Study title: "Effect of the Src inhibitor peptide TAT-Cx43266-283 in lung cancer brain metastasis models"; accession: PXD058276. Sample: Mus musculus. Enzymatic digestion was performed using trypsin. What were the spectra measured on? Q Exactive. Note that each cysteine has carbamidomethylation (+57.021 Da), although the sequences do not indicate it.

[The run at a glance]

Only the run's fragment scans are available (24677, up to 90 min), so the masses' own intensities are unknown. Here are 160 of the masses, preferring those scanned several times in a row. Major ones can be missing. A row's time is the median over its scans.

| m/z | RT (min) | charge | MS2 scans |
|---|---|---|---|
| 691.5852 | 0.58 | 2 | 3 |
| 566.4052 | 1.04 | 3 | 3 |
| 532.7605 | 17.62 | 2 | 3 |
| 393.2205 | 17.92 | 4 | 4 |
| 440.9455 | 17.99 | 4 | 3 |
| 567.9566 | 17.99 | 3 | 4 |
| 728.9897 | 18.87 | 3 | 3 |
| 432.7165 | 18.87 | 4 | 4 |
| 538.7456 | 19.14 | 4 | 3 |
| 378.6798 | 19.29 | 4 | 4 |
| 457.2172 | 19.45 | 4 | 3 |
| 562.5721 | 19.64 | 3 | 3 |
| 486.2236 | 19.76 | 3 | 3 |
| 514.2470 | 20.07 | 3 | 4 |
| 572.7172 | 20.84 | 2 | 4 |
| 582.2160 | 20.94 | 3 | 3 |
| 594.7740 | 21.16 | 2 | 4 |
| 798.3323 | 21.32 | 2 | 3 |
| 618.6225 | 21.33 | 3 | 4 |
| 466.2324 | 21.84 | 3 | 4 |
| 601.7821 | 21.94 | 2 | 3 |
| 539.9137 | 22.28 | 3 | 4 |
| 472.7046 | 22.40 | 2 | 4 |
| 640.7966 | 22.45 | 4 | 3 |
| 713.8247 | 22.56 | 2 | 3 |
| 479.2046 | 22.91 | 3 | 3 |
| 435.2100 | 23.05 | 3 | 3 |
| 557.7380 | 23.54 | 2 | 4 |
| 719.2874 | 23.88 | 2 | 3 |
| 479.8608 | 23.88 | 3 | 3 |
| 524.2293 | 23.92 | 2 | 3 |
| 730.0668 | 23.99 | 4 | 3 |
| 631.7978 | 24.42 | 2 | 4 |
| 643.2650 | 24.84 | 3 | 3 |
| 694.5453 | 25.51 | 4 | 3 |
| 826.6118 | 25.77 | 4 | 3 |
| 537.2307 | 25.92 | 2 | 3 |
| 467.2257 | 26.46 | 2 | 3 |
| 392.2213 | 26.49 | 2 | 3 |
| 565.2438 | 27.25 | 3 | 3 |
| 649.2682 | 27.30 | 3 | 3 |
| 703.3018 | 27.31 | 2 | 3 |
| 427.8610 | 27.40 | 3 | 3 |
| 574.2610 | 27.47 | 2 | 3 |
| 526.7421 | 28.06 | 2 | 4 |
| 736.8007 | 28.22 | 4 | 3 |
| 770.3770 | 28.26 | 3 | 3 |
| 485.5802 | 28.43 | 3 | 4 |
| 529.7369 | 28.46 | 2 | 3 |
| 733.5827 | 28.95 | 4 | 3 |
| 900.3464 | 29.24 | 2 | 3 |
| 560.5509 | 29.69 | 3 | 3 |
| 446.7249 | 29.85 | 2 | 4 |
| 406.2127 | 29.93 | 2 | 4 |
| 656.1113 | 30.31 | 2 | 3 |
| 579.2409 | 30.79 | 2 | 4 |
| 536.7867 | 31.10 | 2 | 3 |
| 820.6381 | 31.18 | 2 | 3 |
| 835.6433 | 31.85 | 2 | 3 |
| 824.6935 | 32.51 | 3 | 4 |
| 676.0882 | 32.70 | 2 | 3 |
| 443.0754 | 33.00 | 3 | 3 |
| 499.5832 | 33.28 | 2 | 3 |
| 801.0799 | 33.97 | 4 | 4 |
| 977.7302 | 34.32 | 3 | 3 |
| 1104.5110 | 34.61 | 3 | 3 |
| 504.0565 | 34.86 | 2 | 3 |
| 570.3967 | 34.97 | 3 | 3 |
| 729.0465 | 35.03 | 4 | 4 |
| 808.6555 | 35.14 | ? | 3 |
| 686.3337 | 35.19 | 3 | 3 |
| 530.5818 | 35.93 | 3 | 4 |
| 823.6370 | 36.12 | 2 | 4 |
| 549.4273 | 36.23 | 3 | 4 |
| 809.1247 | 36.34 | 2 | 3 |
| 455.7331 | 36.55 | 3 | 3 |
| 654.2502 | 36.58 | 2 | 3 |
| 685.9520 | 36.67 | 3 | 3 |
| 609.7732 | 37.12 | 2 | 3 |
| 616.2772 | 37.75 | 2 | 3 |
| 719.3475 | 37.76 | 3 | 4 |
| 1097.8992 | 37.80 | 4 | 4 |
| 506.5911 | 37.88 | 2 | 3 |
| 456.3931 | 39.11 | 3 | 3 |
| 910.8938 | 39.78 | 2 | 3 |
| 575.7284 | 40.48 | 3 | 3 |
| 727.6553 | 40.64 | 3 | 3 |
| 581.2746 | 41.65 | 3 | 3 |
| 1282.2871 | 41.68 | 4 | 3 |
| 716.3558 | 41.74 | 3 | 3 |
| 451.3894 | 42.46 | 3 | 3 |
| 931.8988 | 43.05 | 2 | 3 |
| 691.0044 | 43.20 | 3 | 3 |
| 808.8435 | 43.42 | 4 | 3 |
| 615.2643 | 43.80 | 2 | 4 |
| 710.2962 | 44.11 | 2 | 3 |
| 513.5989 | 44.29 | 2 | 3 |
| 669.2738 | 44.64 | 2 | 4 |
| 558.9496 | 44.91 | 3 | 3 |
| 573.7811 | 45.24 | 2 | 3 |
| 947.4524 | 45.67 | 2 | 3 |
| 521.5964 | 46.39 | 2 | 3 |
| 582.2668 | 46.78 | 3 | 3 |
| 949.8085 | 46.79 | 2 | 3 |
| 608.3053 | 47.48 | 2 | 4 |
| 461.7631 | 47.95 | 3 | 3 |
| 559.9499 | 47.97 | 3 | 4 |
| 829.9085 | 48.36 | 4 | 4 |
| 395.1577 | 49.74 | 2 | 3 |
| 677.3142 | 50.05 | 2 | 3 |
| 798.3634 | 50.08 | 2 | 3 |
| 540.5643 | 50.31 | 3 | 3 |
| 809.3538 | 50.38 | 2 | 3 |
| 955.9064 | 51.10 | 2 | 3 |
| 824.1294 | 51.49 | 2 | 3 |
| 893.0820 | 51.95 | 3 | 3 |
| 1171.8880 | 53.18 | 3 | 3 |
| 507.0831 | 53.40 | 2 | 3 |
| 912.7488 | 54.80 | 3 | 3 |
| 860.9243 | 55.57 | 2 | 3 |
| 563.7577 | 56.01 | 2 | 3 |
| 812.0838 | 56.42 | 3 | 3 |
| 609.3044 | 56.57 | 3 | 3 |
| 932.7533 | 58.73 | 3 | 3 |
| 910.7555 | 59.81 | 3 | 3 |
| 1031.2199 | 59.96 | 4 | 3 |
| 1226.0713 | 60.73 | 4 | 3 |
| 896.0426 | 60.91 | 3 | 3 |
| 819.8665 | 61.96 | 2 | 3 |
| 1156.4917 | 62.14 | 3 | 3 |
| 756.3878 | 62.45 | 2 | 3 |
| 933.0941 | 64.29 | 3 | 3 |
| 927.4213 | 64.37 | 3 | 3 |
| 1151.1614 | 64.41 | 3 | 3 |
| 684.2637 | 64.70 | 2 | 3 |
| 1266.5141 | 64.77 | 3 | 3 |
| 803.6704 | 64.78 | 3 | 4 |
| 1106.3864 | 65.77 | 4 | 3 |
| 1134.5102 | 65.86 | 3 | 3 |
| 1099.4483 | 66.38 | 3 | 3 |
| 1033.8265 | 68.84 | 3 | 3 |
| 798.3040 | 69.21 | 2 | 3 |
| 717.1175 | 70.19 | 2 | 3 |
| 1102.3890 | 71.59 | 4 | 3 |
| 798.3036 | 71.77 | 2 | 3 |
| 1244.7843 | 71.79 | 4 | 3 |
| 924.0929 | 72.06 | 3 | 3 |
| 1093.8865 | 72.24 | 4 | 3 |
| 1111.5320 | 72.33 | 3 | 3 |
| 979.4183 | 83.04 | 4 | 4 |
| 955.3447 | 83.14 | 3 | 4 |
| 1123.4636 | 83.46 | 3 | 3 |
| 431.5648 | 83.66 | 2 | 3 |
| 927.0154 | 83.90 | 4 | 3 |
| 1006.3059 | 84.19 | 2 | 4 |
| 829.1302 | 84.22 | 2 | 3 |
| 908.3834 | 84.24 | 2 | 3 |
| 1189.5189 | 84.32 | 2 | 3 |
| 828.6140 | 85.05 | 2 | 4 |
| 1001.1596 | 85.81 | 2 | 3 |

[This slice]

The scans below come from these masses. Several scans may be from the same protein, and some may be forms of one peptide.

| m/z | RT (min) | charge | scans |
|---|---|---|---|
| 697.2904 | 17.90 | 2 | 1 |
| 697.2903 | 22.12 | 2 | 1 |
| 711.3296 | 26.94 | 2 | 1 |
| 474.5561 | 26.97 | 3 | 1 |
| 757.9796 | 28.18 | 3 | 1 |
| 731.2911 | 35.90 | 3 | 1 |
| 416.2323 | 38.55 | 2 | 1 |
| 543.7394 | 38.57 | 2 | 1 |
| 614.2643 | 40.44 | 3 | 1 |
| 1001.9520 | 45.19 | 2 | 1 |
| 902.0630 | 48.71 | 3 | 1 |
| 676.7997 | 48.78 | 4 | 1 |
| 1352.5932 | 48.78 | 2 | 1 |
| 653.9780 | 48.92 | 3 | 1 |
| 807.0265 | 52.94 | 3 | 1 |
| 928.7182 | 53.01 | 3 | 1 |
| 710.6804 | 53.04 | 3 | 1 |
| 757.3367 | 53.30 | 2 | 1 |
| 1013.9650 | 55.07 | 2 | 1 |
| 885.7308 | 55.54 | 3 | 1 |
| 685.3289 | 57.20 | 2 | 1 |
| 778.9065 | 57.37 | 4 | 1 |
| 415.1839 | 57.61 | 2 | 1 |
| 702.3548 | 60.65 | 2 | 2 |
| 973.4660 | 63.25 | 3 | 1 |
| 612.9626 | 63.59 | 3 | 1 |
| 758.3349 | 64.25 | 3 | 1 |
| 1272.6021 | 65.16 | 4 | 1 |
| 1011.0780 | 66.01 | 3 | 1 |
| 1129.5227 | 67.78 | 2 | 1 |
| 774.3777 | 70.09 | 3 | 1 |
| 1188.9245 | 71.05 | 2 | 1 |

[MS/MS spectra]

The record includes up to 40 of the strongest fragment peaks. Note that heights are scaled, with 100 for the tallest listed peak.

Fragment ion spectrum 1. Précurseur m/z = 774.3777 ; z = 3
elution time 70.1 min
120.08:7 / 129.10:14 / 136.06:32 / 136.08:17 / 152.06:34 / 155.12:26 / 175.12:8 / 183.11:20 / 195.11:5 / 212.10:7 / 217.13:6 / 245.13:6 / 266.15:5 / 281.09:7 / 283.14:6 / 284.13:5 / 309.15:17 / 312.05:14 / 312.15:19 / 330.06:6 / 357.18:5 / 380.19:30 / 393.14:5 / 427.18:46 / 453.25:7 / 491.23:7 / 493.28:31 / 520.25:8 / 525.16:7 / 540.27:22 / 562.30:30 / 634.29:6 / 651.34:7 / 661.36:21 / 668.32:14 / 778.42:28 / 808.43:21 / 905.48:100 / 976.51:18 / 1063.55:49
Proposed sequence: S[Phospho]IEDLQPPNALSAPFTNSLAR
How sure: 99%
Identified fragments: 120.08 [Imm-F]; 175.12 [y1]; 183.11 [b2-H3PO4]; 195.11 [int. PP]; 212.10 [int. PN]; 217.13 [int. PF-CO]; 245.13 [int. PF]; 281.09 [b2]; 283.14 [int. PNA]; 309.15 [int. PPN]; 312.15 [b3-H3PO4]; 357.18 [int. DLQ]; 380.19 [int. PPNA]; 427.18 [b4-H3PO4]; 453.25 [y8^2+]; 493.28 [int. PPNAL]; 525.16 [b4]; 540.27 [b5-H3PO4]; 661.36 [y6]; 668.32 [b6-H3PO4]; 778.42 [y15^2+]; 808.43 [y7]; 905.48 [y8]; 976.51 [y9]; 1063.55 [y10]

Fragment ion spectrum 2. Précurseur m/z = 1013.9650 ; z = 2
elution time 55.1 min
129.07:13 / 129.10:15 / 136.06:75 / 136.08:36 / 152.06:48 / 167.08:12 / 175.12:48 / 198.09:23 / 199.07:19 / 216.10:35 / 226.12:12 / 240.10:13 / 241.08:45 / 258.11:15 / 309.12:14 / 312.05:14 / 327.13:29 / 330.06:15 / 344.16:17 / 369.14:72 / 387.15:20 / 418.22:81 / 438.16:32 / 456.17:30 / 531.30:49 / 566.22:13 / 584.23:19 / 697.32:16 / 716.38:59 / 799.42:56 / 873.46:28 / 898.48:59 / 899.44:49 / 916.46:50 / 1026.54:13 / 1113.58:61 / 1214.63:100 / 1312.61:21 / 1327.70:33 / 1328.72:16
Proposed sequence: EEQSQITSQVT[Phospho]GQIGWR
How sure: 98%
Identified fragments: 175.12 [y1]; 198.09 [int. QS-H2O]; 216.10 [int. QS]; 240.10 [int. EQ-H2O]; 241.08 [b2-H2O]; 258.11 [int. EQ]; 344.16 [int. QSQ]; 369.14 [b3-H2O]; 387.15 [b3]; 418.22 [y3]; 456.17 [b4-H2O]; 531.30 [y4]; 584.23 [b5-H2O]; 697.32 [b6-H2O]; 716.38 [y6]; 799.42 [y7-H3PO4]; 898.48 [y8-H3PO4]; 1026.54 [y9-H3PO4]; 1113.58 [y10-H3PO4]; 1214.63 [y11-H3PO4]; 1312.61 [y11]

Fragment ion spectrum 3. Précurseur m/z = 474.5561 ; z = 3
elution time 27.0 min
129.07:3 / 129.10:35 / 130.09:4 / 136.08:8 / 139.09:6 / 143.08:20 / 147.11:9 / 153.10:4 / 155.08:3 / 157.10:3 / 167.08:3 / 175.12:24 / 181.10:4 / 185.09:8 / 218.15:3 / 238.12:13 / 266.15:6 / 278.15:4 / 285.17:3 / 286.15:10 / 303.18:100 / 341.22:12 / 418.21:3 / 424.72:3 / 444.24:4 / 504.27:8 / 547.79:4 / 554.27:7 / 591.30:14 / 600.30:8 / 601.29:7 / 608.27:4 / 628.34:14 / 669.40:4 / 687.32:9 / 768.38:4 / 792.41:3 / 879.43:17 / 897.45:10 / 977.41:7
Proposed sequence: AASSGPRS[Phospho]PLDQR
How sure: 95%
Identified fragments: 143.08 [b2]; 155.08 [int. GP]; 175.12 [y1]; 266.15 [y4^2+]; 285.17 [y2-H2O]; 286.15 [y2-NH3]; 303.18 [y2]; 418.21 [y3]; 504.27 [y9-H3PO4^2+]; 547.79 [y10-H3PO4^2+]; 591.30 [y11-H3PO4^2+]; 628.34 [y5]

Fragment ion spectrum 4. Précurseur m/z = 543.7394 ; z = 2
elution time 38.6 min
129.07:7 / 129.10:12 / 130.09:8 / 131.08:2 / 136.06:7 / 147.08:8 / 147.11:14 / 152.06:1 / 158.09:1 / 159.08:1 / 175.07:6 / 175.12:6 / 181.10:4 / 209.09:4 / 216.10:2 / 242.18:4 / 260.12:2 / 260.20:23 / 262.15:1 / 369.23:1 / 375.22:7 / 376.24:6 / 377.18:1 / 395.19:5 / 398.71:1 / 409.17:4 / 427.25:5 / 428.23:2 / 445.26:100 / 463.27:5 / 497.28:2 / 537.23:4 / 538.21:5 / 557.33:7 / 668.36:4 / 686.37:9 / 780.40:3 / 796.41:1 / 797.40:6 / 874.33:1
Proposed sequence: SSQES[Phospho]LDIK
How sure: 99%
Identified fragments: 129.10 [y1-H2O]; 130.09 [y1-NH3]; 147.08 [a2]; 147.11 [y1]; 175.07 [b2]; 242.18 [y2-H2O]; 260.20 [y2]; 375.22 [y3]; 557.33 [y5-H3PO4]; 686.37 [y6-H3PO4]

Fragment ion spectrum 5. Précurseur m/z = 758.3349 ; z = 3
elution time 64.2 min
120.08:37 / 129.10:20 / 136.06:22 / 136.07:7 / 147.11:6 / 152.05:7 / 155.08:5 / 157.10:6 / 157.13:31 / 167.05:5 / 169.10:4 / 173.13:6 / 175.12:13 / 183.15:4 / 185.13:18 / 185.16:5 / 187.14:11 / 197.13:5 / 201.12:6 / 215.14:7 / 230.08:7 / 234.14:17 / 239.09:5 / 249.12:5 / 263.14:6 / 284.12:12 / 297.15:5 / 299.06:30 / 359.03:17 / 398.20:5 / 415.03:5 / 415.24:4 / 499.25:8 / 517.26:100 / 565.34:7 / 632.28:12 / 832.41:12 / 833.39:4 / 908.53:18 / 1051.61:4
Proposed sequence: ALFTLEDGDS[Phospho]PSQSLDPGESK
How sure: 60%
Not ruled out: ALFTLEDGDSPS[Phospho]QSLDPGESK [15%]; ALFTLEDGDSPSQS[Phospho]LDPGESK [5%]
Same sequence; the site is what is uncertain.
Identified fragments (top candidate): 120.08 [Imm-F]; 129.10 [y1-H2O]; 147.11 [y1]; 155.08 [int. PG]; 157.13 [a2]; 173.13 [int. SL-CO]; 185.13 [b2]; 187.14 [int. TL-CO]; 197.13 [int. TL-H2O]; 201.12 [int. SL]; 215.14 [int. TL]; 234.14 [y2]; 249.12 [int. FT]; 284.12 [int. PGE]; 415.24 [b4-H2O]; 499.25 [y5-H2O]; 517.26 [y5]; 632.28 [y6]; 832.41 [y8]

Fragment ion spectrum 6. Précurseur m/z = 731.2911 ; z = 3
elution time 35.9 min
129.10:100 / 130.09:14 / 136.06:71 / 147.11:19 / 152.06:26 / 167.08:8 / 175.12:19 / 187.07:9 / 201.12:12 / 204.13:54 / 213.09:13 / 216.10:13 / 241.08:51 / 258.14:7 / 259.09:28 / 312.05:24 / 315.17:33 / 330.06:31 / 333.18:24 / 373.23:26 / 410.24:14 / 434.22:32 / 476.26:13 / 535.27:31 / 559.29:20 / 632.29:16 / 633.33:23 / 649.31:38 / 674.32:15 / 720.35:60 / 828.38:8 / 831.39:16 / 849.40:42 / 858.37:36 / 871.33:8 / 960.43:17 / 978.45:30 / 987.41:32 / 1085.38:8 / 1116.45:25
Proposed sequence: KMLGEDS[Phospho]DEEEEANTTEGK
How sure: 99%
Identified fragments: 129.10 [y1-H2O]; 130.09 [y1-NH3]; 147.11 [y1]; 187.07 [int. GE]; 204.13 [y2]; 216.10 [int. NT]; 241.08 [int. EE-H2O]; 259.09 [int. EE]; 315.17 [y3-H2O]; 333.18 [y3]; 373.23 [b3]; 434.22 [y4]; 535.27 [y5]; 559.29 [b5]; 632.29 [y6-NH3]; 649.31 [y6]; 674.32 [b6]; 720.35 [y7]; 831.39 [y8-H2O]; 849.40 [y8]; 858.37 [b8-H3PO4]; 960.43 [y9-H2O]; 987.41 [b9-H3PO4]; 1085.38 [b9]; 1116.45 [b10-H3PO4]

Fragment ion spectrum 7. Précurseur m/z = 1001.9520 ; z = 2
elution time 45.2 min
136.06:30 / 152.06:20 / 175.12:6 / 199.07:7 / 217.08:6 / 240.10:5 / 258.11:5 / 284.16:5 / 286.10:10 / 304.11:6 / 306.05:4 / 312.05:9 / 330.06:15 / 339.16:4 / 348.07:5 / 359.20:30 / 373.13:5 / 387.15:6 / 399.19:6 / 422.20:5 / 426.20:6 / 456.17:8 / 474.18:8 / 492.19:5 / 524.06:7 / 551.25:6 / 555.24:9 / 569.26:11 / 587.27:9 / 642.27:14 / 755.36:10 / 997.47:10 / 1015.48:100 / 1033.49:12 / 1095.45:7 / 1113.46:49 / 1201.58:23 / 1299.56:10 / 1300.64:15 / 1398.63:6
Proposed sequence: TSSESIVSVPASSTSGS[Phospho]PSR
How sure: 55%
Not ruled out: TSSESIVSVPASS[Phospho]TSGSPSR [10%]; TSSESIVSVPASSTS[Phospho]GSPSR [10%]; TSSESIVSVPAS[Phospho]STSGSPSR [5%]
Same sequence; the site is what is uncertain.
Identified fragments (top candidate): 175.12 [y1]; 199.07 [int. SE-H2O]; 217.08 [int. SE]; 258.11 [b3-H2O]; 284.16 [int. SVP]; 286.10 [int. SSE-H2O]; 304.11 [int. SSE]; 359.20 [y3]; 387.15 [b4-H2O]; 474.18 [b5-H2O]; 492.19 [b5]; 587.27 [b6-H2O]; 1015.48 [y11-H3PO4]; 1095.45 [y11-H2O]; 1113.46 [y11]; 1201.58 [y13-H3PO4]; 1299.56 [y13]; 1300.64 [y14-H3PO4]; 1398.63 [y14]

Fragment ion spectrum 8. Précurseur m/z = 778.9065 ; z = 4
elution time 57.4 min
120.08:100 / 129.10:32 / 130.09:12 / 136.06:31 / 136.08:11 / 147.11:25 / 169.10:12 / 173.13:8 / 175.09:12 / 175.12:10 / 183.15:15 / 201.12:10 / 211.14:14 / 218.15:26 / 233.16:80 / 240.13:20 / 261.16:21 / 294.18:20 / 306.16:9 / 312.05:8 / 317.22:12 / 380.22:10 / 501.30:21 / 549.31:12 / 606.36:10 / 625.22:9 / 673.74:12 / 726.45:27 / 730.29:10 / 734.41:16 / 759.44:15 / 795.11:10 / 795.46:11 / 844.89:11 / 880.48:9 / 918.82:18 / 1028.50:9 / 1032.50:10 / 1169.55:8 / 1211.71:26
Proposed sequence: LFDQQLSPGLRPRPQVPGEAS[Phospho]PITMVAK
How sure: 75%
Not ruled out: LFDQQLS[Phospho]PGLRPRPQVPGEASPITMVAK [15%]
Same sequence; the site is what is uncertain.
Identified fragments (top candidate): 120.08 [Imm-F]; 129.10 [y1-H2O]; 130.09 [y1-NH3]; 147.11 [y1]; 183.15 [int. PI-CO]; 201.12 [y2-NH3]; 211.14 [int. PI]; 218.15 [y2]; 233.16 [a2]; 261.16 [b2]; 317.22 [y3]; 380.22 [y7^2+]; 549.31 [y5]; 759.44 [y7]; 880.48 [y17-H3PO4^2+]

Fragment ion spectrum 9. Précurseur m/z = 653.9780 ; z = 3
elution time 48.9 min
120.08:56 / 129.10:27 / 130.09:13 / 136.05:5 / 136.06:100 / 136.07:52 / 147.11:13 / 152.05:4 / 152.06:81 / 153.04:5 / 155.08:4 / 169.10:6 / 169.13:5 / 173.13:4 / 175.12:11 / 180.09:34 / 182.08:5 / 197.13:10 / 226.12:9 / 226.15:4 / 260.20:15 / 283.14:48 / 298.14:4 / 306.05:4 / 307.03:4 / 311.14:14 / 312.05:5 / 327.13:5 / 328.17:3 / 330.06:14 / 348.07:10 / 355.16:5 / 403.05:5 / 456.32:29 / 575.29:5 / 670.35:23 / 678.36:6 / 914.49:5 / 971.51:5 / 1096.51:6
Proposed sequence: FYLQDRSPSQS[Phospho]DPVLK
How sure: 35%
Not ruled out: FYLQDRS[Phospho]PSQSDPVLK [30%]; FYLQDRSPS[Phospho]QSDPVLK [20%]
Same sequence; the site is what is uncertain.
Identified fragments (top candidate): 120.08 [Imm-F]; 129.10 [y1-H2O]; 130.09 [y1-NH3]; 136.07 [Imm-Y]; 147.11 [y1]; 260.20 [y2]; 283.14 [a2]; 311.14 [b2]; 456.32 [y4]

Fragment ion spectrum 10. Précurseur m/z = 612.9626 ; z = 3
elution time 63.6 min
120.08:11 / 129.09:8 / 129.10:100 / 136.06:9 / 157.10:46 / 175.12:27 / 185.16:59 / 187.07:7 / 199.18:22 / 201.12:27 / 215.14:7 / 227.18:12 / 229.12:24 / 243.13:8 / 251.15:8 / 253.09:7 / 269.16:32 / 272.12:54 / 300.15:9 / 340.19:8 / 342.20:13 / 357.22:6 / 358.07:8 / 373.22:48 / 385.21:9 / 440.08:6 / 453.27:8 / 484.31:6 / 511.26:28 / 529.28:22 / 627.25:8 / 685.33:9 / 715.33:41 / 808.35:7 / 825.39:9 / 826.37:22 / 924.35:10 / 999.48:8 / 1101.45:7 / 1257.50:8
Proposed sequence: GVDLLLEGVQGESS[Phospho]PTR
How sure: 75%
Not ruled out: GVDLLLEGVQGES[Phospho]SPTR [20%]
Same sequence; the site is what is uncertain.
Identified fragments (top candidate): 129.10 [a2]; 157.10 [b2]; 175.12 [y1]; 187.07 [int. EG]; 199.18 [int. LL-CO]; 201.12 [int. DL-CO]; 215.14 [int. LE-CO]; 227.18 [int. LL]; 229.12 [int. DL]; 243.13 [int. LE]; 272.12 [b3]; 300.15 [int. LEG]; 342.20 [int. DLL]; 357.22 [a4]; 373.22 [y3]; 385.21 [b4]; 529.28 [y5-H3PO4]; 627.25 [y5]; 715.33 [y7-H3PO4]; 924.35 [y8-NH3]; 999.48 [y10-H3PO4]

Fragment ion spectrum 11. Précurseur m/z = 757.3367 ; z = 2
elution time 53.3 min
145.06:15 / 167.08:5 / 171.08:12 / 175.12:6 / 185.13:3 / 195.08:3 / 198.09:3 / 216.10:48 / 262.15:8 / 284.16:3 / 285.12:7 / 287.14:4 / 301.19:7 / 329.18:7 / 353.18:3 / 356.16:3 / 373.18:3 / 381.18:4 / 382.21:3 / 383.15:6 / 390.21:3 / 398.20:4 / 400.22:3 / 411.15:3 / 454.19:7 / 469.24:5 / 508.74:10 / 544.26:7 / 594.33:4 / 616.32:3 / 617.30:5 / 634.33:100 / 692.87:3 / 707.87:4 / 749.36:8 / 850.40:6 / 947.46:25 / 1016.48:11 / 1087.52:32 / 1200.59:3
Proposed sequence: SGALAS[Phospho]PTDPFQSR
How sure: 99%
Identified fragments: 145.06 [b2]; 175.12 [y1]; 185.13 [int. AL]; 198.09 [b3-H2O]; 216.10 [b3]; 262.15 [y2]; 301.19 [a4]; 329.18 [b4]; 373.18 [y3-NH3]; 382.21 [b5-H2O]; 390.21 [y3]; 469.24 [b6-H3PO4]; 508.74 [y9-H3PO4^2+]; 544.26 [y10-H3PO4^2+]; 616.32 [y5-H2O]; 617.30 [y5-NH3]; 634.33 [y5]; 749.36 [y6]; 850.40 [y7]; 947.46 [y8]; 1016.48 [y9-H3PO4]; 1087.52 [y10-H3PO4]

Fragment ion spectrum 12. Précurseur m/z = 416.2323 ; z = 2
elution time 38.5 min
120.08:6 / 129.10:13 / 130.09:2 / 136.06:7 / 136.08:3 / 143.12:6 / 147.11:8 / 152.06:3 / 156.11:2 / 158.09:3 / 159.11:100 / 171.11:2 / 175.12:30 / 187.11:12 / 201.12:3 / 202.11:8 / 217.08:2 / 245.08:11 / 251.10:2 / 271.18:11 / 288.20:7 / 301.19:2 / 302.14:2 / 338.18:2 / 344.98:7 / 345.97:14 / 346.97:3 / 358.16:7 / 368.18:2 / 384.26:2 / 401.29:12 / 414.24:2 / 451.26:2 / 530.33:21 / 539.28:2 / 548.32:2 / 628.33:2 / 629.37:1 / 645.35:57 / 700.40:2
Proposed sequence: SVDEIIR
How sure: 90%
Identified fragments: 158.09 [y1-NH3]; 159.11 [a2]; 175.12 [y1]; 187.11 [b2]; 217.08 [int. DE-CO]; 245.08 [int. DE]; 271.18 [y2-NH3]; 288.20 [y2]; 302.14 [b3]; 358.16 [int. DEI]; 384.26 [y3-NH3]; 401.29 [y3]; 530.33 [y4]; 628.33 [y5-NH3]; 645.35 [y5]

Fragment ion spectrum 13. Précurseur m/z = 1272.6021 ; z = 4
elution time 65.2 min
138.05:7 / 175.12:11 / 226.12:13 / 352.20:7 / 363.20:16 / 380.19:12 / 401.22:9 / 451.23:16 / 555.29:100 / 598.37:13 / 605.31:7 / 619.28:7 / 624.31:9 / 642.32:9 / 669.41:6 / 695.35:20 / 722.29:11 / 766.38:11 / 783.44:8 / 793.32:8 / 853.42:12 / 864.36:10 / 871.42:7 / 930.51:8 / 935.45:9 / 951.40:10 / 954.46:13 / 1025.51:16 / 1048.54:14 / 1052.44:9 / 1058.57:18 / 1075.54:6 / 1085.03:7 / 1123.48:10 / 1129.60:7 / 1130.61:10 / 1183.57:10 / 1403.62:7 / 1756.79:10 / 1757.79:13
Proposed sequence: none found

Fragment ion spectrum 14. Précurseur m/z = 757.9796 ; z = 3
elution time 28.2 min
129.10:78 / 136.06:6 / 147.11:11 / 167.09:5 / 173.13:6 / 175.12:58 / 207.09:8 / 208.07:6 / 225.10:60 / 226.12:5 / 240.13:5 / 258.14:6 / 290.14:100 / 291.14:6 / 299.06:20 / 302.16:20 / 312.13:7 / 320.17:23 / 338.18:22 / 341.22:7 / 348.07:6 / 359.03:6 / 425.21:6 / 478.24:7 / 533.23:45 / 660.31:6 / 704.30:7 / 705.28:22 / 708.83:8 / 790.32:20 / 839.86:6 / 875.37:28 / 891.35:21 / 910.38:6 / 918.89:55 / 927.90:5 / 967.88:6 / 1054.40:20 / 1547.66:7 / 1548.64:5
Proposed sequence: ISHSAVGDRQS[Phospho]YGEGDQDDR
How sure: 99%
Identified fragments: 173.13 [a2]; 175.12 [y1]; 207.09 [int. SH-H2O]; 225.10 [int. SH]; 240.13 [int. SAV-H2O]; 258.14 [int. SAV]; 290.14 [y2]; 312.13 [int. SHS]; 320.17 [b3-H2O]; 338.18 [b3]; 425.21 [b4]; 478.24 [b5-H2O]; 533.23 [y4]; 704.30 [y12-H3PO4^2+]; 705.28 [y6]; 790.32 [y14-H3PO4^2+]; 839.86 [y15-H3PO4^2+]; 875.37 [y16-H3PO4^2+]; 891.35 [y8]; 918.89 [y17-H3PO4^2+]; 967.88 [y17^2+]; 1054.40 [y9]

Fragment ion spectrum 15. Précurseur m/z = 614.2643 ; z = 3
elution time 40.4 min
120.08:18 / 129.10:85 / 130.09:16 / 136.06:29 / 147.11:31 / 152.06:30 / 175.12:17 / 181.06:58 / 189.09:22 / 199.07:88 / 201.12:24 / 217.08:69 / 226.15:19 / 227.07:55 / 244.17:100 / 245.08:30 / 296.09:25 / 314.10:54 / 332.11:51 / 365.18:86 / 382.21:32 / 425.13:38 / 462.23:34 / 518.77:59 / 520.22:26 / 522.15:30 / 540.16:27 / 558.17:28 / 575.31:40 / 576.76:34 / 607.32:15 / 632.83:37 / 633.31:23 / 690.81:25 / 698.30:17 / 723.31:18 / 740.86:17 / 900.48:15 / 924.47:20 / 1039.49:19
Proposed sequence: EDSEDLLCRPQSS[Phospho]PK
How sure: 70%
Not ruled out: EDSEDLLCRPQS[Phospho]SPK [25%]
Same sequence; the site is what is uncertain.
Identified fragments (top candidate): 129.10 [y1-H2O]; 130.09 [y1-NH3]; 147.11 [y1]; 217.08 [a2]; 226.15 [y2-H2O]; 227.07 [b2-H2O]; 244.17 [y2]; 245.08 [b2]; 314.10 [b3-H2O]; 332.11 [b3]; 520.22 [y8^2+]; 558.17 [b5-H2O]; 576.76 [y9^2+]; 633.31 [y10^2+]; 690.81 [y11^2+]; 723.31 [y6]

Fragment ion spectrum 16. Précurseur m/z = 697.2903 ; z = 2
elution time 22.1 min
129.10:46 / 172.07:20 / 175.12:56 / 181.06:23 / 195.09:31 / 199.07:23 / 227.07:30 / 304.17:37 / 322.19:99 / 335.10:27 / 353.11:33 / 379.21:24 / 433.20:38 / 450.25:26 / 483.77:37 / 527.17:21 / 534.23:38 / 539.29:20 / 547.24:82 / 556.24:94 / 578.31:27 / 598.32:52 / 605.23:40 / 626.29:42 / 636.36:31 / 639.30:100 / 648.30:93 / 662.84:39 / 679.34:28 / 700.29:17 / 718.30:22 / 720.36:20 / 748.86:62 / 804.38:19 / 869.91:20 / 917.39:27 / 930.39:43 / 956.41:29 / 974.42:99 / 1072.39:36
Proposed sequence: ALHGAQTS[Phospho]DEER
How sure: 65%
Not ruled out: ALHGAQT[Phospho]SDEER [35%]
Same sequence; the site is what is uncertain.
Identified fragments (top candidate): 175.12 [y1]; 195.09 [int. HG]; 304.17 [b3-H2O]; 322.19 [b3]; 379.21 [b4]; 433.20 [y3]; 450.25 [b5]; 556.24 [y10-H3PO4^2+]; 578.31 [b6]; 605.23 [y10^2+]; 648.30 [precursor-H3PO4^2+]; 718.30 [y6-H3PO4]; 917.39 [y8-H3PO4]; 974.42 [y9-H3PO4]; 1072.39 [y9]

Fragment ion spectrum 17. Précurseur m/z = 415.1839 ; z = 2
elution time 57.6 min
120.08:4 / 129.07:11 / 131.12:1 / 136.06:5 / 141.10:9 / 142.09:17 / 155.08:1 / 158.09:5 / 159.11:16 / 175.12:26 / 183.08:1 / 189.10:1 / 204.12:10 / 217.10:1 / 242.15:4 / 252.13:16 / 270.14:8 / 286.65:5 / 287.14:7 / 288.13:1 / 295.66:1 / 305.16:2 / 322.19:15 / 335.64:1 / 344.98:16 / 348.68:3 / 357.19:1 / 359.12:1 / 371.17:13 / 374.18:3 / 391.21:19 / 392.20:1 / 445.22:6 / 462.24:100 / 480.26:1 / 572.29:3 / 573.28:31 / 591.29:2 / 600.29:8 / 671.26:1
Proposed sequence: none found

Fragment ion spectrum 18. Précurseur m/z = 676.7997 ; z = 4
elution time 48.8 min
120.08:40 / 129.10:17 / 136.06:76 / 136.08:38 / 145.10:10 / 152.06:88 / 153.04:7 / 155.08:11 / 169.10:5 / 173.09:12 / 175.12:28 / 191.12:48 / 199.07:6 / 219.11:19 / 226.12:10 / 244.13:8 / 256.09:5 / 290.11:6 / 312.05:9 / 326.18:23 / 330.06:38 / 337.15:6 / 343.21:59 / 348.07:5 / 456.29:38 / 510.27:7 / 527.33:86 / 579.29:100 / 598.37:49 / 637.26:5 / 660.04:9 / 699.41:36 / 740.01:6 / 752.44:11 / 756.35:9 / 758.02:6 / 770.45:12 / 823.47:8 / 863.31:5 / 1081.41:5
Proposed sequence: AFYGS[Phospho]EEDEAKGPGSEEAATAALPAR
How sure: 70%
Not ruled out: AFYGSEEDEAKGPGS[Phospho]EEAATAALPAR [15%]
Same sequence; the site is what is uncertain.
Identified fragments (top candidate): 120.08 [Imm-F]; 136.08 [Imm-Y]; 145.10 [int. AT-CO]; 155.08 [int. GP]; 169.10 [int. PA]; 173.09 [int. AT]; 175.12 [y1]; 191.12 [a2]; 219.11 [b2]; 226.12 [int. AAT-H2O]; 244.13 [int. AAT]; 326.18 [y3-NH3]; 343.21 [y3]; 456.29 [y4]; 527.33 [y5]; 598.37 [y6]; 637.26 [b6-H3PO4]; 699.41 [y7]; 752.44 [y8-H2O]; 770.45 [y8]; 823.47 [y9-H2O]; 1081.41 [b10-H3PO4]

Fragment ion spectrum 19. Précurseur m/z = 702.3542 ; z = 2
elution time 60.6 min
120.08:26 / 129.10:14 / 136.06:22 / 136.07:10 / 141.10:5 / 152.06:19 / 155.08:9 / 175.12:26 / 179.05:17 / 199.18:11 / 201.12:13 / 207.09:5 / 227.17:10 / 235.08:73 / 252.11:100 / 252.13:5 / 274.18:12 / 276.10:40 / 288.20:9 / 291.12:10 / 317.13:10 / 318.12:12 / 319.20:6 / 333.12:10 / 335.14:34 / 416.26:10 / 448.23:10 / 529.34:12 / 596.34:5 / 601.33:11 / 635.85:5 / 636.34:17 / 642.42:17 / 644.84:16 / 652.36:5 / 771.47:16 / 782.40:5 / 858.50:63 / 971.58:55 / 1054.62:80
Proposed sequence: NHT[Phospho]LSELLQLR
How sure: 99%
Identified fragments: 175.12 [y1]; 199.18 [int. LL-CO]; 201.12 [int. LS]; 227.17 [int. LL]; 235.08 [b2-NH3]; 252.11 [b2]; 288.20 [y2]; 335.14 [b3-H3PO4]; 416.26 [y3]; 448.23 [b4-H3PO4]; 529.34 [y4]; 596.34 [y10-H3PO4^2+]; 642.42 [y5]; 771.47 [y6]; 858.50 [y7]; 971.58 [y8]; 1054.62 [y9-H3PO4]

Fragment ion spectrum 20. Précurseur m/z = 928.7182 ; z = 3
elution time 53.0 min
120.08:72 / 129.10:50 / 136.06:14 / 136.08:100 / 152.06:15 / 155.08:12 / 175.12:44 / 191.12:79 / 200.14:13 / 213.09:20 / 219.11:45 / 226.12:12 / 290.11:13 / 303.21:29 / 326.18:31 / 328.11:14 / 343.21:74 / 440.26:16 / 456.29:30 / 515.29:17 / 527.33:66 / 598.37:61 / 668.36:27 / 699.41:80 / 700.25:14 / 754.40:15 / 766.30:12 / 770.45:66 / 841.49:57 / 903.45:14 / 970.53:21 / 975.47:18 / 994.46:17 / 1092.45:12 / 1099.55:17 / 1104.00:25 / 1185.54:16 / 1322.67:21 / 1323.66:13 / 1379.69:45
Proposed sequence: AFYGS[Phospho]EEDEAKGPGS[Phospho]EEAATAALPAR
How sure: 99%
Identified fragments: 120.08 [Imm-F]; 136.08 [Imm-Y]; 155.08 [int. GP]; 175.12 [y1]; 191.12 [a2]; 200.14 [int. AK]; 219.11 [b2]; 343.21 [y3]; 456.29 [y4]; 527.33 [y5]; 598.37 [y6]; 699.41 [y7]; 754.40 [y16-H3PO4^2+]; 766.30 [b7-H3PO4]; 770.45 [y8]; 841.49 [y9]; 970.53 [y10]; 1322.67 [y14-H3PO4]; 1379.69 [y15-H3PO4]

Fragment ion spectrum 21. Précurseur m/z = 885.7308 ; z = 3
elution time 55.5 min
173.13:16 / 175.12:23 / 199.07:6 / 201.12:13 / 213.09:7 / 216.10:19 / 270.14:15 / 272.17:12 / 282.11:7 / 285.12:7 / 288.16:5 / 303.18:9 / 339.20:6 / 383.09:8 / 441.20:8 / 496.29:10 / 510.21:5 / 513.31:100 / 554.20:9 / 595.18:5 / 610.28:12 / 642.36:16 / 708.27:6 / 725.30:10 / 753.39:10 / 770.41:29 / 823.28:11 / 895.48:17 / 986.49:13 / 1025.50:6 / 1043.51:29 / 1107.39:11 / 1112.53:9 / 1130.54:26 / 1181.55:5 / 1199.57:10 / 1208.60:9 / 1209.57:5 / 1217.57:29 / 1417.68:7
Proposed sequence: TNS[Phospho]PDLDSQSLSLSSGTDQEPLQR
How sure: 99%
Identified fragments: 173.13 [int. SL-CO]; 175.12 [y1]; 199.07 [b2-NH3]; 201.12 [int. SL]; 213.09 [int. PD]; 216.10 [b2]; 270.14 [int. SLS-H2O]; 285.12 [b3-H3PO4]; 288.16 [int. SLS]; 303.18 [y2]; 339.20 [int. PLQ]; 383.09 [b3]; 441.20 [int. PDLD]; 496.29 [y4-NH3]; 513.31 [y4]; 595.18 [b5]; 610.28 [b6-H3PO4]; 642.36 [y5]; 725.30 [b7-H3PO4]; 753.39 [y6-NH3]; 770.41 [y6]; 823.28 [b7]; 986.49 [y8]; 1025.50 [y9-H2O]; 1043.51 [y9]; 1107.39 [b10-H2O]; 1112.53 [y10-H2O]; 1130.54 [y10]; 1199.57 [y11-H2O]; 1217.57 [y11]

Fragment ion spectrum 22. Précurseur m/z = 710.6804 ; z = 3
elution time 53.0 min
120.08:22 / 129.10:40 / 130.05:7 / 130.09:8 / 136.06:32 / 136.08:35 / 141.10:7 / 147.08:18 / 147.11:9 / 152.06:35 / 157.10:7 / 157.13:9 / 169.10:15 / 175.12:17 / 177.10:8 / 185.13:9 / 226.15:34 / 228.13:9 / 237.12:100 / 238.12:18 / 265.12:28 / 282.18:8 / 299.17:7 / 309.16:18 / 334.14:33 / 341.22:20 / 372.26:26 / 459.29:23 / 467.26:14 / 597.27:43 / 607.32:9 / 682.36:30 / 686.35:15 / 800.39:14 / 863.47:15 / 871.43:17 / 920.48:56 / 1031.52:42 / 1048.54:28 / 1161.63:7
Proposed sequence: TYS[Phospho]APAINAIQGGAFESPKK
How sure: 95%
Identified fragments: 120.08 [Imm-F]; 129.10 [y1-H2O]; 130.09 [y1-NH3]; 136.08 [Imm-Y]; 141.10 [int. AP-CO]; 147.11 [y1]; 157.13 [int. AI-CO]; 169.10 [int. AP]; 185.13 [int. AI]; 226.15 [int. PK]; 228.13 [int. IN]; 237.12 [a2]; 265.12 [b2]; 282.18 [int. PAI]; 299.17 [int. AIN]; 334.14 [b3-H3PO4]; 372.26 [y3]; 459.29 [y4]; 467.26 [int. PAINA]; 686.35 [b7-H3PO4]; 800.39 [b8-H3PO4]; 863.47 [y8]; 871.43 [b9-H3PO4]; 920.48 [y9]; 1031.52 [y10-NH3]; 1048.54 [y10]; 1161.63 [y11]

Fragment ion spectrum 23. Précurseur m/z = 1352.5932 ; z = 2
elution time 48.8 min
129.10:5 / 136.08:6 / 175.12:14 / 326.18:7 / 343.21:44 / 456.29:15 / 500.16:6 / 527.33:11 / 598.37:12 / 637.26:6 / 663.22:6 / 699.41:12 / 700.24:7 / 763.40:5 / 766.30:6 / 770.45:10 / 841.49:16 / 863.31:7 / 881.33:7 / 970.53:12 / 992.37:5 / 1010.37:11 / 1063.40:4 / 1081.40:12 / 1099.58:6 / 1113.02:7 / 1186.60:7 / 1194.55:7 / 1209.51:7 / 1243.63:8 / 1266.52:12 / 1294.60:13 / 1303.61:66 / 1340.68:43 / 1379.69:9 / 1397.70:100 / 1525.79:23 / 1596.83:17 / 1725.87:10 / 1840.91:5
Relative to scan 20, this peptide measures about 79.96 Da lighter. Recurring here: scan 20's y3, y4, y5, y6, y7, y8, y9 and y10.
Proposed sequence: AFYGS[Phospho]EEDEAKGPGSEEAATAALPAR
How sure: 99%
Identified fragments: 136.08 [Imm-Y]; 175.12 [y1]; 326.18 [y3-NH3]; 343.21 [y3]; 456.29 [y4]; 527.33 [y5]; 598.37 [y6]; 637.26 [b6-H3PO4]; 699.41 [y7]; 763.40 [y16^2+]; 766.30 [b7-H3PO4]; 770.45 [y8]; 841.49 [y9]; 881.33 [b8-H3PO4]; 970.53 [y10]; 1010.37 [b9-H3PO4]; 1081.40 [b10-H3PO4]; 1099.58 [y11]; 1113.02 [y23-H3PO4^2+]; 1186.60 [y12]; 1194.55 [y24-H3PO4^2+]; 1209.51 [b11-H3PO4]; 1243.63 [y13]; 1266.52 [b12-H3PO4]; 1303.61 [precursor-H3PO4^2+]; 1340.68 [y14]; 1379.69 [y15-H2O]; 1397.70 [y15]; 1525.79 [y16]; 1596.83 [y17]; 1725.87 [y18]; 1840.91 [y19]

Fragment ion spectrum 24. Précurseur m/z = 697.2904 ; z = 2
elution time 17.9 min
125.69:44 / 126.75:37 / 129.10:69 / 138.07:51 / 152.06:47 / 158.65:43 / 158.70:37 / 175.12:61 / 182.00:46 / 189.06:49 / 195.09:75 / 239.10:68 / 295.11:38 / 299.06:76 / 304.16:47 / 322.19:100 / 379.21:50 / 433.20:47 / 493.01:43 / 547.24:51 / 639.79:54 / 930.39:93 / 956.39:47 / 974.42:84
Proposed sequence: ALHGAQTS[Phospho]DEER
How sure: 50%
Not ruled out: ALHGAQT[Phospho]SDEER [40%]
Same sequence; the site is what is uncertain.
Identified fragments (top candidate): 175.12 [y1]; 304.16 [y2]; 322.19 [b3]; 379.21 [b4]; 433.20 [y3]; 974.42 [y9-H3PO4]

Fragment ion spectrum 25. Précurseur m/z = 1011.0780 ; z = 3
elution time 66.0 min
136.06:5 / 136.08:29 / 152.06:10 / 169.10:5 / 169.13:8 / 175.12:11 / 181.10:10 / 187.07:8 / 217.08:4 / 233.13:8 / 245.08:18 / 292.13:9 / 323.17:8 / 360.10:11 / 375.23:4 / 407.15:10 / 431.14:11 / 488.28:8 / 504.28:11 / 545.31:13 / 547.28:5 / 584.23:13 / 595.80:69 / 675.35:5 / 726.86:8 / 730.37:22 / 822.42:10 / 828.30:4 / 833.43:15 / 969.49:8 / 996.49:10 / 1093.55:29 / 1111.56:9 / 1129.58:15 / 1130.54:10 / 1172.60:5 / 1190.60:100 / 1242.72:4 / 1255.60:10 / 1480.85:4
Proposed sequence: AGAS[Phospho]EGEDEDDAADEDALPPYSELELSR
How sure: 90%
Identified fragments: 136.08 [Imm-Y]; 175.12 [y1]; 187.07 [int. EG]; 217.08 [int. SE]; 245.08 [int. ED]; 360.10 [int. DED]; 375.23 [y3]; 431.14 [int. EGED]; 504.28 [y4]; 547.28 [y9^2+]; 584.23 [b7-H3PO4]; 595.80 [y10^2+]; 828.30 [b9-H3PO4]; 833.43 [y7]; 996.49 [y8]; 1093.55 [y9]; 1172.60 [y10-H2O]; 1190.60 [y10]

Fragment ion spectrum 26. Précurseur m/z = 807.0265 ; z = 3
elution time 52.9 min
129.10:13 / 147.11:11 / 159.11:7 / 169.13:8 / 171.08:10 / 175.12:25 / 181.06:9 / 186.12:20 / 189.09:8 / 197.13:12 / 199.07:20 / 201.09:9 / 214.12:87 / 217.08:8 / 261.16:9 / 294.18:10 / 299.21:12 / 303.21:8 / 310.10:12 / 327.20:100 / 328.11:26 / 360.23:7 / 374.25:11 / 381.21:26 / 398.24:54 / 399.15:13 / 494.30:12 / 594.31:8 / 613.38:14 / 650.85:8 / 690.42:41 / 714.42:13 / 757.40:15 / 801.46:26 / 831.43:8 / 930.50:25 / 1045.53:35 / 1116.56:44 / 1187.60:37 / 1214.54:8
Proposed sequence: ESEAQDSVSRGSDDS[Phospho]VPVISFK
How sure: 40%
Not ruled out: ESEAQDSVSRGS[Phospho]DDSVPVISFK [20%]; ESEAQDS[Phospho]VSRGSDDSVPVISFK [20%]; ESEAQDSVS[Phospho]RGSDDSVPVISFK [10%]
Same sequence; the site is what is uncertain.
Identified fragments (top candidate): 129.10 [y1-H2O]; 147.11 [y1]; 189.09 [a2]; 199.07 [b2-H2O]; 217.08 [b2]; 294.18 [y2]; 328.11 [b3-H2O]; 381.21 [y3]; 399.15 [b4-H2O]; 494.30 [y4]; 690.42 [y6]; 831.43 [y16-H3PO4^2+]

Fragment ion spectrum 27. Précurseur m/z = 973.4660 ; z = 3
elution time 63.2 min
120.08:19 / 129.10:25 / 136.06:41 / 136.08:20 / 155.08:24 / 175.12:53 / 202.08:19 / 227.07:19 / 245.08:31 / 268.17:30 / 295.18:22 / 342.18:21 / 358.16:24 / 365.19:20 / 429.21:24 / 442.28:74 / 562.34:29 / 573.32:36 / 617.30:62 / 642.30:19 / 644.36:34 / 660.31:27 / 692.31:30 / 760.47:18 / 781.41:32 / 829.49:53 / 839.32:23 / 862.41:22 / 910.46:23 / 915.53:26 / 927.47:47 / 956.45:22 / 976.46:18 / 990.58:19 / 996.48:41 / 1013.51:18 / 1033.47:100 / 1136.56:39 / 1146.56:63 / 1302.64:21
Proposed sequence: S[Phospho]PKPVAPVAPPFSSSSGVLGNGLCELDR
How sure: 90%
Identified fragments: 120.08 [Imm-F]; 175.12 [y1]; 268.17 [int. PVA]; 295.18 [b3-H3PO4]; 342.18 [int. PPF]; 358.16 [int. ELD]; 562.34 [b6-H3PO4]; 642.30 [b6-H2O]; 660.31 [b6]; 692.31 [y5]; 829.49 [b9-H3PO4]; 862.41 [y7]; 910.46 [b9-NH3]; 927.47 [b9]; 976.46 [y8]; 996.48 [y19^2+]; 1033.47 [y9]; 1146.56 [y10]; 1302.64 [y12]

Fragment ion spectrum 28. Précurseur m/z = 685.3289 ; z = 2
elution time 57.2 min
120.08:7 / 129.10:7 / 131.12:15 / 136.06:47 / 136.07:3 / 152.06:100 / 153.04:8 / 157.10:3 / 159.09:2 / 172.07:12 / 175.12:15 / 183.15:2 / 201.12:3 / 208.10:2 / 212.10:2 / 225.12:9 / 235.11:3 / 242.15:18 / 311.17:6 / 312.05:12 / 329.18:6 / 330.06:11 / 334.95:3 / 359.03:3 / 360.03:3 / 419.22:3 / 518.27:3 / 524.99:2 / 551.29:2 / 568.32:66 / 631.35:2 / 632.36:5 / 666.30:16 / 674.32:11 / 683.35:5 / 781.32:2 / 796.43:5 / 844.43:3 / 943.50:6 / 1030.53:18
Proposed sequence: LQSFLDPNVT[Phospho]R
How sure: 99%
Identified fragments: 120.08 [Imm-F]; 175.12 [y1]; 225.12 [b2-NH3]; 242.15 [b2]; 311.17 [b3-H2O]; 329.18 [b3]; 568.32 [y5-H3PO4]; 666.30 [y5]; 683.35 [y6-H3PO4]; 781.32 [y6]; 796.43 [y7-H3PO4]; 943.50 [y8-H3PO4]; 1030.53 [y9-H3PO4]

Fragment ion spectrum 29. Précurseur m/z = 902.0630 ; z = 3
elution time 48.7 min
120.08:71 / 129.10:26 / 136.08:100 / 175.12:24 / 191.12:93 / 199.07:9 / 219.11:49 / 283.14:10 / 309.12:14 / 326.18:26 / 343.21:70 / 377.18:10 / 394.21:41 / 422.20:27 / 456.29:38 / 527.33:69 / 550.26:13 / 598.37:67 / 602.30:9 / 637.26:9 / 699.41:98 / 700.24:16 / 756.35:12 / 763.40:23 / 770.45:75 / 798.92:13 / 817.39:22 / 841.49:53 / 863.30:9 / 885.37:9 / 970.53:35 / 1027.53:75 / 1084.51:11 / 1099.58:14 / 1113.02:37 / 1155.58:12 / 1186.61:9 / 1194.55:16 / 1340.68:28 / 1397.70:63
The same neutral mass as scan 23, in a different charge state and at about the same time. Recurring here: that scan's y8, y9, y10, y11, y12, y14, y15 and y16^2+.
Proposed sequence: AFYGS[Phospho]EEDEAKGPGSEEAATAALPAR
How sure: 99%
Identified fragments: 120.08 [Imm-F]; 136.08 [Imm-Y]; 175.12 [y1]; 191.12 [a2]; 219.11 [b2]; 326.18 [y3-NH3]; 343.21 [y3]; 456.29 [y4]; 527.33 [y5]; 598.37 [y6]; 637.26 [b6-H3PO4]; 699.41 [y7]; 763.40 [y16^2+]; 770.45 [y8]; 798.92 [y17^2+]; 841.49 [y9]; 970.53 [y10]; 1084.51 [y22-H3PO4^2+]; 1099.58 [y11]; 1113.02 [y23-H3PO4^2+]; 1186.61 [y12]; 1194.55 [y24-H3PO4^2+]; 1340.68 [y14]; 1397.70 [y15]

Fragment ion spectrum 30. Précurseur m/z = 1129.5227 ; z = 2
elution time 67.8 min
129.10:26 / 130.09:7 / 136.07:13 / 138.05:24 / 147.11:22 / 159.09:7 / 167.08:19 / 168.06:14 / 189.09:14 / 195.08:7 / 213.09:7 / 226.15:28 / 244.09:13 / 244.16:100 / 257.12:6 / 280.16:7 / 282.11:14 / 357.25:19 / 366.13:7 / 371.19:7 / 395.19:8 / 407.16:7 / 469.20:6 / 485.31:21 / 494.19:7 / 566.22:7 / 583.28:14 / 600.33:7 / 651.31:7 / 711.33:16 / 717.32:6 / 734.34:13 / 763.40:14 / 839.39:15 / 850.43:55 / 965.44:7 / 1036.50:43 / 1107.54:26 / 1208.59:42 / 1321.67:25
Proposed sequence: STLS[Phospho]PDQQLTAWSYDQLPK
How sure: 98%
Identified fragments: 129.10 [y1-H2O]; 130.09 [y1-NH3]; 136.07 [Imm-Y]; 147.11 [y1]; 159.09 [Imm-W]; 189.09 [b2]; 213.09 [int. PD]; 226.15 [y2-H2O]; 244.09 [int. DQ]; 244.16 [y2]; 257.12 [int. QQ]; 357.25 [y3]; 371.19 [b4-H3PO4]; 407.16 [int. YDQ]; 469.20 [int. PDQQ]; 485.31 [y4]; 494.19 [int. SYDQ]; 566.22 [b5]; 583.28 [b6-H3PO4]; 600.33 [y5]; 711.33 [b7-H3PO4]; 763.40 [y6]; 839.39 [b8-H3PO4]; 850.43 [y7]; 1036.50 [y8]; 1107.54 [y9]; 1208.59 [y10]; 1321.67 [y11]

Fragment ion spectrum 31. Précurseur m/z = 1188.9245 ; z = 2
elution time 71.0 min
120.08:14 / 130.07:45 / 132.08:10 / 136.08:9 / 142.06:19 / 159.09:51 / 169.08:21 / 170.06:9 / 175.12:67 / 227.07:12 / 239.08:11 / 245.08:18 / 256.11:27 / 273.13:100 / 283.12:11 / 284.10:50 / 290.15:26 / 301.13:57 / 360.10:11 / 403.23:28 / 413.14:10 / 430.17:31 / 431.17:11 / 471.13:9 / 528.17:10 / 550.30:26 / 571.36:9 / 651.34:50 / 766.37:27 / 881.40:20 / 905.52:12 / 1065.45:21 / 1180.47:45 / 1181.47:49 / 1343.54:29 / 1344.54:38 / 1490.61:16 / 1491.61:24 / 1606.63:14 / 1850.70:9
Proposed sequence: NWEDEDFYDS[Phospho]DDDTFLDR
How sure: 99%
Identified fragments: 120.08 [Imm-F]; 136.08 [Imm-Y]; 159.09 [Imm-W]; 175.12 [y1]; 227.07 [int. ED-H2O]; 245.08 [int. ED]; 273.13 [a2]; 283.12 [b2-H2O]; 284.10 [b2-NH3]; 290.15 [y2]; 301.13 [b2]; 360.10 [int. DED]; 403.23 [y3]; 413.14 [b3-NH3]; 430.17 [b3]; 528.17 [b4-NH3]; 550.30 [y4]; 651.34 [y5]; 766.37 [y6]; 881.40 [y7]; 1065.45 [y9-H3PO4]; 1180.47 [y10-H3PO4]; 1181.47 [y10-H3PO4 13C]; 1343.54 [y11-H3PO4]; 1344.54 [y11-H3PO4 13C]; 1490.61 [y12-H3PO4]; 1491.61 [y12-H3PO4 13C]

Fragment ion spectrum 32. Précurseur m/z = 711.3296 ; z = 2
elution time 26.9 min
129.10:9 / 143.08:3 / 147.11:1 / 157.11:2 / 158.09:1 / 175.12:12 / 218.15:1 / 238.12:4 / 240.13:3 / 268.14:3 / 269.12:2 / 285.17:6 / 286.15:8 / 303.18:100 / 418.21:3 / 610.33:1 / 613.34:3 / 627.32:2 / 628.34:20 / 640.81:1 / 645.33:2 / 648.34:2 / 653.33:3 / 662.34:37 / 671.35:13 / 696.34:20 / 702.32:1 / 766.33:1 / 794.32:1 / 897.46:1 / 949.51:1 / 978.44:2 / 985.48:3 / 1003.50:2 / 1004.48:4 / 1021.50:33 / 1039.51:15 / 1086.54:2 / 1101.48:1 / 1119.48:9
The same neutral mass as scan 3, at another charge and at about the same time. Shared peaks include that scan's b2, y1, y2, y3 and y5.
Proposed sequence: AASSGPRS[Phospho]PLDQR
How sure: 98%
Identified fragments: 143.08 [b2]; 157.11 [y1-H2O]; 158.09 [y1-NH3]; 175.12 [y1]; 285.17 [y2-H2O]; 286.15 [y2-NH3]; 303.18 [y2]; 418.21 [y3]; 610.33 [y5-H2O]; 627.32 [b7]; 628.34 [y5]; 662.34 [precursor-H3PO4^2+]; 696.34 [b8-H3PO4]; 702.32 [precursor-H2O^2+]; 766.33 [a8]; 794.32 [b8]; 1021.50 [b11-H3PO4]; 1119.48 [b11]

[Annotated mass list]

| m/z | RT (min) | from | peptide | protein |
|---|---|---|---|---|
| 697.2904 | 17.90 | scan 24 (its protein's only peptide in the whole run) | ALHGAQTS[Phospho]DEER (site uncertain) | Slirp (rests on one peptide) |
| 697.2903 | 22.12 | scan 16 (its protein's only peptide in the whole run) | ALHGAQTS[Phospho]DEER (site uncertain) | Slirp (rests on one peptide) |
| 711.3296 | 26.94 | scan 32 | AASSGPRS[Phospho]PLDQR | Chd1 |
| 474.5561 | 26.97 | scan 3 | AASSGPRS[Phospho]PLDQR | Chd1 |
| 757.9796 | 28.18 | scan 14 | ISHSAVGDRQS[Phospho]YGEGDQDDR | Ablim2 |
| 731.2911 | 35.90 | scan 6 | KMLGEDS[Phospho]DEEEEANTTEGK | Slc4a1ap |
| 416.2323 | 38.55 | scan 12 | SVDEIIR | Prdx1 |
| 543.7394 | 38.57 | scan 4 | SSQES[Phospho]LDIK | Rps6kc1 |
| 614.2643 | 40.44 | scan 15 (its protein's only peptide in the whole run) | EDSEDLLCRPQSS[Phospho]PK (site uncertain) | Lcor (rests on one peptide) |
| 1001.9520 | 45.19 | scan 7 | TSSESIVSVPASSTSGS[Phospho]PSR (site uncertain) | Ablim2 |
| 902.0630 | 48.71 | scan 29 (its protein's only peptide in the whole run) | AFYGS[Phospho]EEDEAKGPGSEEAATAALPAR | Ap3b2 (rests on one peptide) |
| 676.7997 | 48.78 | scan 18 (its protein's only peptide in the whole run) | AFYGS[Phospho]EEDEAKGPGSEEAATAALPAR (site uncertain) | Ap3b2 (rests on one peptide) |
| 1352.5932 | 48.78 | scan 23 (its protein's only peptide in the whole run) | AFYGS[Phospho]EEDEAKGPGSEEAATAALPAR | Ap3b2 (rests on one peptide) |
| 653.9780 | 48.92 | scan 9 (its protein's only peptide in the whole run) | FYLQDRSPSQS[Phospho]DPVLK (site uncertain) | Glod4 (rests on one peptide) |
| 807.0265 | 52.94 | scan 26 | ESEAQDSVSRGSDDS[Phospho]VPVISFK (site uncertain) | Rps6kc1 |
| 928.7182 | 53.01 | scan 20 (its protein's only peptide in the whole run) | AFYGS[Phospho]EEDEAKGPGS[Phospho]EEAATAALPAR | Ap3b2 (rests on one peptide) |
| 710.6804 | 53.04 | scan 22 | TYS[Phospho]APAINAIQGGAFESPKK | MKIAA0704 protein (Q6A012) |
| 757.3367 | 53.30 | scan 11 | SGALAS[Phospho]PTDPFQSR | Trim47 |
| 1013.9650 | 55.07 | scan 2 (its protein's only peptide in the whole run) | EEQSQITSQVT[Phospho]GQIGWR | Ap2m1 (rests on one peptide) |
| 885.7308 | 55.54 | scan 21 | TNS[Phospho]PDLDSQSLSLSSGTDQEPLQR | Ablim2 |
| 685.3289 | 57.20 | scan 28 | LQSFLDPNVT[Phospho]R | Fmnl3 |
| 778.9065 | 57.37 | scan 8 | LFDQQLSPGLRPRPQVPGEAS[Phospho]PITMVAK (site uncertain) | Inpp5d |
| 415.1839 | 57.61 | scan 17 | unlabelled | - |
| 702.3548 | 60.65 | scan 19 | NHT[Phospho]LSELLQLR | Trim47 |
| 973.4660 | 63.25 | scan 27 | S[Phospho]PKPVAPVAPPFSSSSGVLGNGLCELDR | Tgfb1i1 |
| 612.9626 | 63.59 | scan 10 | GVDLLLEGVQGESS[Phospho]PTR (site uncertain) | Rps6kc1 |
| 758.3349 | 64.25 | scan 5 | ALFTLEDGDS[Phospho]PSQSLDPGESK (site uncertain) | Rps6kc1 |
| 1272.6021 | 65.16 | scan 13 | unlabelled | - |
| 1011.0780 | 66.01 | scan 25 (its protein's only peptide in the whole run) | AGAS[Phospho]EGEDEDDAADEDALPPYSELELSR | Ildr2 (rests on one peptide) |
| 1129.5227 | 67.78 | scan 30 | STLS[Phospho]PDQQLTAWSYDQLPK | Inpp5d |
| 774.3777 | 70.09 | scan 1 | S[Phospho]IEDLQPPNALSAPFTNSLAR | Fmnl3 |
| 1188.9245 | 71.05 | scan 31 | NWEDEDFYDS[Phospho]DDDTFLDR | Slc4a1ap |

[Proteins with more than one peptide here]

- Scans 1 and 28: 2 peptides of Formin-like protein 3 (Fmnl3, Q6ZPF4). These scans cover residues 86-96 and 174-194 of its 1028 residues.
- Scans 4, 5, 10 and 26: 4 peptides of Ribosomal protein S6 kinase delta-1 (Rps6kc1, Q8BLK9). These scans cover residues 268-284, 422-430, 625-645 and 647-668 of its 1056 residues.
- Scans 6 and 31: 2 peptides of Solute carrier family 4 (anion exchanger), member 1, adaptor protein (Slc4a1ap, E9PX68). These scans cover residues 252-270 and 403-420 of its 744 residues.
- Scans 7, 14 and 21: 3 peptides of Actin-binding LIM protein 2 (Ablim2, Q8BL65). These scans cover residues 278-297, 337-356 and 475-498 of its 612 residues.
- Scans 8 and 30: 2 peptides of Phosphatidylinositol 3,4,5-trisphosphate 5-phosphatase 1 (Inpp5d, Q9ES52). These scans cover residues 240-267 and 932-950 of its 1191 residues.
- Scans 11 and 19: 2 peptides of E3 ubiquitin-protein ligase TRIM47 (Trim47, Q8C0E3). These scans cover residues 70-80 and 586-599 of its 641 residues.